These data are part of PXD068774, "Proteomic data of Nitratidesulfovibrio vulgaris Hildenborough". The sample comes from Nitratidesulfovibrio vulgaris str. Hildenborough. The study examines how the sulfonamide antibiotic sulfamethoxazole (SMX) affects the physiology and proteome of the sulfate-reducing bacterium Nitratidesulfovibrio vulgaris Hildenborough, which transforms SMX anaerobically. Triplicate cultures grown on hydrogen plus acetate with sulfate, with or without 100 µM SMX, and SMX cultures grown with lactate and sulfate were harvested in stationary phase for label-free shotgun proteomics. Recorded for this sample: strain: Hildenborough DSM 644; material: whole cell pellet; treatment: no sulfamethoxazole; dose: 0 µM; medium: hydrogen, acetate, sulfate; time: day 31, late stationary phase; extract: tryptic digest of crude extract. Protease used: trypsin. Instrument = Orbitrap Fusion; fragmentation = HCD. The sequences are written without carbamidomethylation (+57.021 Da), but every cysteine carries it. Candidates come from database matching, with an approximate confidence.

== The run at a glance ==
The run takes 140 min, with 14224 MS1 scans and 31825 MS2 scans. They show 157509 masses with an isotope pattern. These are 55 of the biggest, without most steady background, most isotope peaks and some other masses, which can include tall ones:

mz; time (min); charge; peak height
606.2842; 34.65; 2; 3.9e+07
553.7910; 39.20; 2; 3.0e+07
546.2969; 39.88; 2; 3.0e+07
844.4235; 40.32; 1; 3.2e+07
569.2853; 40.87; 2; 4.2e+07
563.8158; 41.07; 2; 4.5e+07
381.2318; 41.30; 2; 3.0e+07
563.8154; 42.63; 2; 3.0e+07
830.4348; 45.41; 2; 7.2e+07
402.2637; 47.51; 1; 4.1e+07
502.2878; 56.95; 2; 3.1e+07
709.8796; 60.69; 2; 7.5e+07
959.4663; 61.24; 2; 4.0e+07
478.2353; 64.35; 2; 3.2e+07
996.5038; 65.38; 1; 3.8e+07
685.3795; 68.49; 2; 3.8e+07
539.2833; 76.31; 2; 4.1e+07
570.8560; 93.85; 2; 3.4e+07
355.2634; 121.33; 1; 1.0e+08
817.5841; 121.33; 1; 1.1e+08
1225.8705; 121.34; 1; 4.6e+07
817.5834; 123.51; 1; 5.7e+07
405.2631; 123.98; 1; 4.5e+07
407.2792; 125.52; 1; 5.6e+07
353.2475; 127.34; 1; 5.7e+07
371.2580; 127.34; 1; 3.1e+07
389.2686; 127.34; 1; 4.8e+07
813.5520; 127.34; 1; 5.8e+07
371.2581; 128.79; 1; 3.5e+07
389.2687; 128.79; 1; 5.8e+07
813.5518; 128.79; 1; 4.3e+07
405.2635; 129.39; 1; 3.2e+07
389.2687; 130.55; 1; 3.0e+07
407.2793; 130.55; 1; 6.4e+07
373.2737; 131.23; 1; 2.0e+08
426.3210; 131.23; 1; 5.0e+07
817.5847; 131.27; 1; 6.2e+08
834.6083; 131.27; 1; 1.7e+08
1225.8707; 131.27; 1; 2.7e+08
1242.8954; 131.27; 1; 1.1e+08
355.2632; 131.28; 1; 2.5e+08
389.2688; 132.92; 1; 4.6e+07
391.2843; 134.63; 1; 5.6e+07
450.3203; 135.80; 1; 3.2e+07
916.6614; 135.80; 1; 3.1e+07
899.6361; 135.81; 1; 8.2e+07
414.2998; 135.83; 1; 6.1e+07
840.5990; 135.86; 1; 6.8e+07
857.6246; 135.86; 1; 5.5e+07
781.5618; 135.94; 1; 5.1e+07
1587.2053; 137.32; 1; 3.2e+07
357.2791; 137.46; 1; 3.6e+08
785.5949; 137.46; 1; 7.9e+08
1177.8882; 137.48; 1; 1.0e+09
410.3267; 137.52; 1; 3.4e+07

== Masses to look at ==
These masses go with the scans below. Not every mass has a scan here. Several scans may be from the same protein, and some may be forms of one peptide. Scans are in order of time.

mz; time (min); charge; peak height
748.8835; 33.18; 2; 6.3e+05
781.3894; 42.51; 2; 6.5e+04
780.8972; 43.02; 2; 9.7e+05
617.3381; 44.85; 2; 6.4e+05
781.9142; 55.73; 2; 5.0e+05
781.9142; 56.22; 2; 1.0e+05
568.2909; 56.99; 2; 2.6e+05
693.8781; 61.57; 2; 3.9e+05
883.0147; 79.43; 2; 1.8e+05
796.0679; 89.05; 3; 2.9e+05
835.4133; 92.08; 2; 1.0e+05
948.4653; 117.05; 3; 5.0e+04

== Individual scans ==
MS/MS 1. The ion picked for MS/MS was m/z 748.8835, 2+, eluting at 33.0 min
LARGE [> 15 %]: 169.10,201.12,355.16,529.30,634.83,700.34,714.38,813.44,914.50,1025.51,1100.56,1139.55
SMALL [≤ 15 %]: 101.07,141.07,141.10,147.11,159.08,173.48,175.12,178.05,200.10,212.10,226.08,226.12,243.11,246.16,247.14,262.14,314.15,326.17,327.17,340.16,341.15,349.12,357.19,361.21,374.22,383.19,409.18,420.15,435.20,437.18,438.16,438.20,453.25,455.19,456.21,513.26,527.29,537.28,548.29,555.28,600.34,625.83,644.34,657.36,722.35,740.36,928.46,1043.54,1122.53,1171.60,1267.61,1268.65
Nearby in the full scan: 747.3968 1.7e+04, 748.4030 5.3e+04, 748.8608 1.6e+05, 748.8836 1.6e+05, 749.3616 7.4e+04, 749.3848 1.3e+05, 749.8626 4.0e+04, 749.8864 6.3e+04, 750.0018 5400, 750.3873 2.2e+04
Ranking:
1. DIPAGETVGGAPAVDK 99%
Peak assignments: 147.11 -> y1; 262.14 -> y2; 361.21 -> y3; 529.30 -> y5; 600.34 -> y6; 657.36 -> y7; 714.38 -> y8; 914.50 -> y10; 1043.54 -> y11; 1100.56 -> y12; 1171.60 -> y13; 1268.65 -> y14; 634.83 -> y14++; 326.17 -> b3; 625.83 -> y14-H2O++; 201.12 -> a2; 141.10 -> int. PA-CO; 169.10 -> int. PA; 226.12 -> int. PAG; 355.16 -> int. PAGE; 383.19 -> int. PAVD; 456.21 -> int. PAGET; 555.28 -> int. PAGETV
Probably mixed in: GTAQNPDIYYQAR (2+), giving 159.08 -> b2; 175.12 -> y1; 246.16 -> y2; 374.22 -> y3; 537.28 -> y4; 700.34 -> y5; 928.46 -> y7; 1025.51 -> y8; 1139.55 -> y9; 1267.61 -> y10

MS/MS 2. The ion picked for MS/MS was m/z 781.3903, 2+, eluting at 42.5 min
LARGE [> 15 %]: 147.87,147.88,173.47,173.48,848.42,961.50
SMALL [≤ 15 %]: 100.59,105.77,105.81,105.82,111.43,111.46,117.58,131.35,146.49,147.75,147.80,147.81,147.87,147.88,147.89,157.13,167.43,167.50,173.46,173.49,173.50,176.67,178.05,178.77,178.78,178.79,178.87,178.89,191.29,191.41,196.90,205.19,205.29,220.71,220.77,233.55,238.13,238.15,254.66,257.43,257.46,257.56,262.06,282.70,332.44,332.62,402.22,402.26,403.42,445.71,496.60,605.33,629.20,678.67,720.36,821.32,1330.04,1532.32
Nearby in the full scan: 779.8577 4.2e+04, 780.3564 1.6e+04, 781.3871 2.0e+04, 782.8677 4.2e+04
Ranking:
1. IGSDVEIGAN[Deamidated]TTIDR 75%
Peak assignments: 605.33 -> y5; 720.36 -> y6; 848.42 -> y8; 961.50 -> y9

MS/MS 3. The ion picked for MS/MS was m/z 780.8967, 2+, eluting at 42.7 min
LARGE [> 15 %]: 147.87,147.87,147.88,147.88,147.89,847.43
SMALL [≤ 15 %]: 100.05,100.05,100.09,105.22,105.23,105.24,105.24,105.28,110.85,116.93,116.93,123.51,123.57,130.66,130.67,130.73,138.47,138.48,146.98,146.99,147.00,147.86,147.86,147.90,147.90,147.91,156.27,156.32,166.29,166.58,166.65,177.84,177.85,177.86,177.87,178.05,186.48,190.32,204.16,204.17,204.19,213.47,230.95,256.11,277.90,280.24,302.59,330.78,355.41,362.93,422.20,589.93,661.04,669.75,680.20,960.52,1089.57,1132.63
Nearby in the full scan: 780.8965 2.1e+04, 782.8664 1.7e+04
Ranking:
1. IGSDVEIGANTTIDR 60%
Peak assignments: 847.43 -> y8; 960.52 -> y9; 1089.57 -> y10

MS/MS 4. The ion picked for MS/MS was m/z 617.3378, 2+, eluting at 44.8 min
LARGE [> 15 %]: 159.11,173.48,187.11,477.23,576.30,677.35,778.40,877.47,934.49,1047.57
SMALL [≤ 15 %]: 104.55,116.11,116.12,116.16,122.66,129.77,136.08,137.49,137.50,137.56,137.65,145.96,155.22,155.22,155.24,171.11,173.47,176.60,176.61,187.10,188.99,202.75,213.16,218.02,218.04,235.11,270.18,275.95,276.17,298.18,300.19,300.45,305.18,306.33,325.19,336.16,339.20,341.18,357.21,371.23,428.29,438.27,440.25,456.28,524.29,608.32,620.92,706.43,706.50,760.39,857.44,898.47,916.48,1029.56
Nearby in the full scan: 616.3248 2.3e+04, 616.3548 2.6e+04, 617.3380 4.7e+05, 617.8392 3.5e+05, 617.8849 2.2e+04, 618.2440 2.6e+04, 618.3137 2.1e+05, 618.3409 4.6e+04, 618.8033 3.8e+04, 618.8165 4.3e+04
Ranking:
1. SVLGVTTVGDGTK 99%
Peak assignments: 305.18 -> y3; 477.23 -> y5; 576.30 -> y6; 677.35 -> y7; 778.40 -> y8; 877.47 -> y9; 934.49 -> y10; 1047.57 -> y11; 524.29 -> y11++; 187.11 -> b2; 300.19 -> b3; 357.21 -> b4; 456.28 -> b5; 760.39 -> y8-H2O; 916.48 -> y10-H2O; 1029.56 -> y11-H2O; 339.20 -> b4-H2O; 438.27 -> b5-H2O; 159.11 -> a2; 428.29 -> a5; 171.11 -> int. LG; 213.16 -> int. VL; 270.18 -> int. VLG; 371.23 -> int. LGVT

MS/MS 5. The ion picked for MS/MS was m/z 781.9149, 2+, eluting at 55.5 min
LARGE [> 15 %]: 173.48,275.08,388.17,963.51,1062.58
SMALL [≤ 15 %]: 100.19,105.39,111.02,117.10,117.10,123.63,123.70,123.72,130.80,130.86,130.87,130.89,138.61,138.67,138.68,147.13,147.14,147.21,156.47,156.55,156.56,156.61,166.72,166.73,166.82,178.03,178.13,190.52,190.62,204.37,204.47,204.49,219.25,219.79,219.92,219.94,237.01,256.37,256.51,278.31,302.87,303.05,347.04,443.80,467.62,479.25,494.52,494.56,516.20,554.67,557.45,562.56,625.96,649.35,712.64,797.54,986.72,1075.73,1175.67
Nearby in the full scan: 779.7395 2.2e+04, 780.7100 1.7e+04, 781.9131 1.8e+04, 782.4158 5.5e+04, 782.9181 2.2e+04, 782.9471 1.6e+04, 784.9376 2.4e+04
Ranking:
1. NCLIVSQVGISGSTK 90%
Peak assignments: 479.25 -> y5; 649.35 -> y7; 963.51 -> y10; 1062.58 -> y11; 1175.67 -> y12; 275.08 -> b2; 388.17 -> b3

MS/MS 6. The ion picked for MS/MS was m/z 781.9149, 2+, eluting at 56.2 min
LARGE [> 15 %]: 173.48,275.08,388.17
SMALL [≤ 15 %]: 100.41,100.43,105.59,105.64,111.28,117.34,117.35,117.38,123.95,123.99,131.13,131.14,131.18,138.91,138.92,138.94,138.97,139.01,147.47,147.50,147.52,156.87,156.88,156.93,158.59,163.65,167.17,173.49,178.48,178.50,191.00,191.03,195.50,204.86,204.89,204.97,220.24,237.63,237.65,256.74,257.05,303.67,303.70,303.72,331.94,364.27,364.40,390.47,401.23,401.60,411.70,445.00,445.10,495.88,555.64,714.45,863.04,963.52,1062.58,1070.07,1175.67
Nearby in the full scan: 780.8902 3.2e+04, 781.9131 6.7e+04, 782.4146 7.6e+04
Same precursor as scan 5. The peaks in common include scan 5's b2, b3, y10, y11 and y12.
Ranking:
1. NCLIVSQVGISGSTK 90%
Peak assignments: 963.52 -> y10; 1062.58 -> y11; 1175.67 -> y12; 275.08 -> b2; 388.17 -> b3

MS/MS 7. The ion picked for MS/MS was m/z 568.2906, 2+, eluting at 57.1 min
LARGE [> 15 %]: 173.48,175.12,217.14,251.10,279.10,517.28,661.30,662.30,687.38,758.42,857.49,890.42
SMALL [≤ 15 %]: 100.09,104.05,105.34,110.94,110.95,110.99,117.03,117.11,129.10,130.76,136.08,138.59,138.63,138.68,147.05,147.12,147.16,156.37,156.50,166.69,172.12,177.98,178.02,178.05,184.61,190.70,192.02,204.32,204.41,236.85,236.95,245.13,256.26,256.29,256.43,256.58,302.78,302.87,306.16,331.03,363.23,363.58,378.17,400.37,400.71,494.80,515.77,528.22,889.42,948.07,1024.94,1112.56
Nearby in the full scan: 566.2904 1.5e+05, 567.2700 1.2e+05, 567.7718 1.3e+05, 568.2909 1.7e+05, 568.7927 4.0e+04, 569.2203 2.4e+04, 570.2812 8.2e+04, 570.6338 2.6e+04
Ranking:
1. DYVAGILNDR 99%
Peak assignments: 175.12 -> y1; 517.28 -> y4; 687.38 -> y6; 758.42 -> y7; 857.49 -> y8; 279.10 -> b2; 378.17 -> b3; 251.10 -> a2; 136.08 -> immonium Y

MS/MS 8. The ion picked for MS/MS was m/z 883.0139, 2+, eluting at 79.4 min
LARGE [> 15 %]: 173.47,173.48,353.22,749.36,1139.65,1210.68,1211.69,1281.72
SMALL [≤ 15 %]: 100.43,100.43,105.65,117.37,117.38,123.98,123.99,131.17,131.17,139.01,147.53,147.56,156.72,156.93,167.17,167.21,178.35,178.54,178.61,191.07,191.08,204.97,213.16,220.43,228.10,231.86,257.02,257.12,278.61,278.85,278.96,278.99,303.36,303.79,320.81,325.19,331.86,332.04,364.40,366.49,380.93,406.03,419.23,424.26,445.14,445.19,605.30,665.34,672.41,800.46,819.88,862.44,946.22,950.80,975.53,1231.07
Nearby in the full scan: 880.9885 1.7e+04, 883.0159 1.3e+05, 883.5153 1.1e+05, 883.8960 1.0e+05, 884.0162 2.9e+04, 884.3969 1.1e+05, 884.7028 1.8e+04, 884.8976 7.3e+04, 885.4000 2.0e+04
Ranking:
1. LVASIAAPLEQPSLISR 90%
Peak assignments: 672.41 -> y6; 800.46 -> y7; 1139.65 -> y10; 1210.68 -> y11; 1281.72 -> y12; 213.16 -> b2; 353.22 -> b4-H2O; 1211.69 -> y11 iso1

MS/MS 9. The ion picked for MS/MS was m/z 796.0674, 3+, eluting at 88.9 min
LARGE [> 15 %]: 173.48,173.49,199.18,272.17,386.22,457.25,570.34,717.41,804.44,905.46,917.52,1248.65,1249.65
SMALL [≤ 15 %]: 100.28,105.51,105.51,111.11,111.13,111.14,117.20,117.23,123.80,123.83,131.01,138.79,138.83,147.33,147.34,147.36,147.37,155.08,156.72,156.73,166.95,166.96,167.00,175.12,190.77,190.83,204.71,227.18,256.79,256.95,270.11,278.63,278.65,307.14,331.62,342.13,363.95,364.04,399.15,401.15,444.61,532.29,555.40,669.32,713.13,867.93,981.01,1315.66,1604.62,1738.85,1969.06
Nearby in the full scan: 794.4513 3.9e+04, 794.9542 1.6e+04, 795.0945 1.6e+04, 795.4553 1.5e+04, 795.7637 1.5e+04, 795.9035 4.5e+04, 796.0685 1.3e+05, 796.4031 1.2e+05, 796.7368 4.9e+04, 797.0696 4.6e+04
Ranking:
1. EVSGVNTLEAAGPDEISFLANPR 90%
Peak assignments: 175.12 -> y1; 272.17 -> y2; 386.22 -> y3; 457.25 -> y4; 570.34 -> y5; 717.41 -> y6; 804.44 -> y7; 917.52 -> y8; 1315.66 -> y12; 669.32 -> b7-H2O; 270.11 -> int. GPD; 342.13 -> int. PDE; 399.15 -> int. GPDE

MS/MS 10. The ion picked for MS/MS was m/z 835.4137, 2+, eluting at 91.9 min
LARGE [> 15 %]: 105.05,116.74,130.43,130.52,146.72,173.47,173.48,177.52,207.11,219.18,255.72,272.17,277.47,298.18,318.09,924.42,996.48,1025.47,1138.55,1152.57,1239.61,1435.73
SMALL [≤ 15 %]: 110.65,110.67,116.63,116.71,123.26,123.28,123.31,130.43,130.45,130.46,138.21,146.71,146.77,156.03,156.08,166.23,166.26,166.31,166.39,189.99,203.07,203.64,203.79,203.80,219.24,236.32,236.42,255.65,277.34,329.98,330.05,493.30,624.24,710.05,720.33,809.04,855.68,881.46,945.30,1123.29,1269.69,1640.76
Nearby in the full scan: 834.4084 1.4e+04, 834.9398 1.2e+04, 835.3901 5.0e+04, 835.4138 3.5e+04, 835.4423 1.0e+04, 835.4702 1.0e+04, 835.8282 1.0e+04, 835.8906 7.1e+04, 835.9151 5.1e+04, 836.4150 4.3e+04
Ranking:
1. SFPSLLTGFTNDSQR 90%
Peak assignments: 720.33 -> y6; 924.42 -> y8; 1025.47 -> y9; 1138.55 -> y10; 1435.73 -> y13; 207.11 -> a2
Probably mixed in: SDDLSGVDFADYLPR (2+), giving 203.07 -> b2; 272.17 -> y2; 318.09 -> b3; 881.46 -> y7; 996.48 -> y8; 1152.57 -> y10; 1239.61 -> y11

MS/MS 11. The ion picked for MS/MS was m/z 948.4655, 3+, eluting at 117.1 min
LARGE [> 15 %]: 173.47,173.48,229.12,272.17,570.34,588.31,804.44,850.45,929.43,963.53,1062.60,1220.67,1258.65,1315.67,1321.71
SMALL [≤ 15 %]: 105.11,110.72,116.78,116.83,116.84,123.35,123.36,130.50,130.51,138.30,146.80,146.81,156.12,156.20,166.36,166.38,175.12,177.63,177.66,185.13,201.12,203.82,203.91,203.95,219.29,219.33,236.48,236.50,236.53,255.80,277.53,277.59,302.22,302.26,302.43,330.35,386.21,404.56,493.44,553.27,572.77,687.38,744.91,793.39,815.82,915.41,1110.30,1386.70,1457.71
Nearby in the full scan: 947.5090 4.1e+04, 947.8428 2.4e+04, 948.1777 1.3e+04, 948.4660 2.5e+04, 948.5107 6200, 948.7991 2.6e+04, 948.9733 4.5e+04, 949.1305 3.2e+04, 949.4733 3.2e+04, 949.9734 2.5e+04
Against scan 9, this peptide measures about 457.19 Da heavier. The peaks in common include scan 9's y1, y2, y3, y5, y7 and y12.
Ranking:
1. GEDREVSGVNTLEAAGPDEISFLANPR 90%
Peak assignments: 175.12 -> y1; 272.17 -> y2; 386.21 -> y3; 570.34 -> y5; 804.44 -> y7; 1258.65 -> y11; 1315.67 -> y12; 1386.70 -> y13; 850.45 -> y16++; 929.43 -> b9; 572.77 -> b11++
Probably mixed in: VEMSETGTVLYVGDGIAR (2+), giving 229.12 -> b2; 588.31 -> y6; 687.38 -> y7; 963.53 -> y9; 1062.60 -> y10; 1220.67 -> y12

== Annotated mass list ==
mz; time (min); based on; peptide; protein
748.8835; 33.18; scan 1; DIPAGETVGGAPAVDK; lpxD
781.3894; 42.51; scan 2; IGSDVEIGAN[Deamidated]TTIDR (uncertain); lpxD, if the peptide is right
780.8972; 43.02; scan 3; IGSDVEIGANTTIDR (uncertain); lpxD, if the peptide is right
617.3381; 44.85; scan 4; SVLGVTTVGDGTK; lpxD
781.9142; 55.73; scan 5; NCLIVSQVGISGSTK; lpxD
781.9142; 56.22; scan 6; NCLIVSQVGISGSTK; lpxD
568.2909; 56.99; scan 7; DYVAGILNDR; Lipoprotein (Q728G3)
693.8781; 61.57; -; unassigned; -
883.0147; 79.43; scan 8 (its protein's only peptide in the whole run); LVASIAAPLEQPSLISR; Exopolysaccharide production protein, putative (Q72EA8) (rests on one peptide)
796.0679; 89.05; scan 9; EVSGVNTLEAAGPDEISFLANPR; lpxD
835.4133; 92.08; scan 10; SFPSLLTGFTNDSQR; Lipoprotein (Q728G3)
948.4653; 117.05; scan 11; GEDREVSGVNTLEAAGPDEISFLANPR; lpxD

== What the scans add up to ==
- Scans 1, 4, 5, 6, 9 and 11: 5 peptides of UDP-3-O-acylglucosamine N-acyltransferase (lpxD, Q729I2). These scans cover residues 18-44, 215-227, 243-257 and 291-306 of its 344 residues. Scans 2 and 3 may belong here too.
- Scans 7 and 10: 2 peptides of Lipoprotein (DVU_2640, Q728G3). These scans cover residues 109-123 and 224-233 of its 246 residues.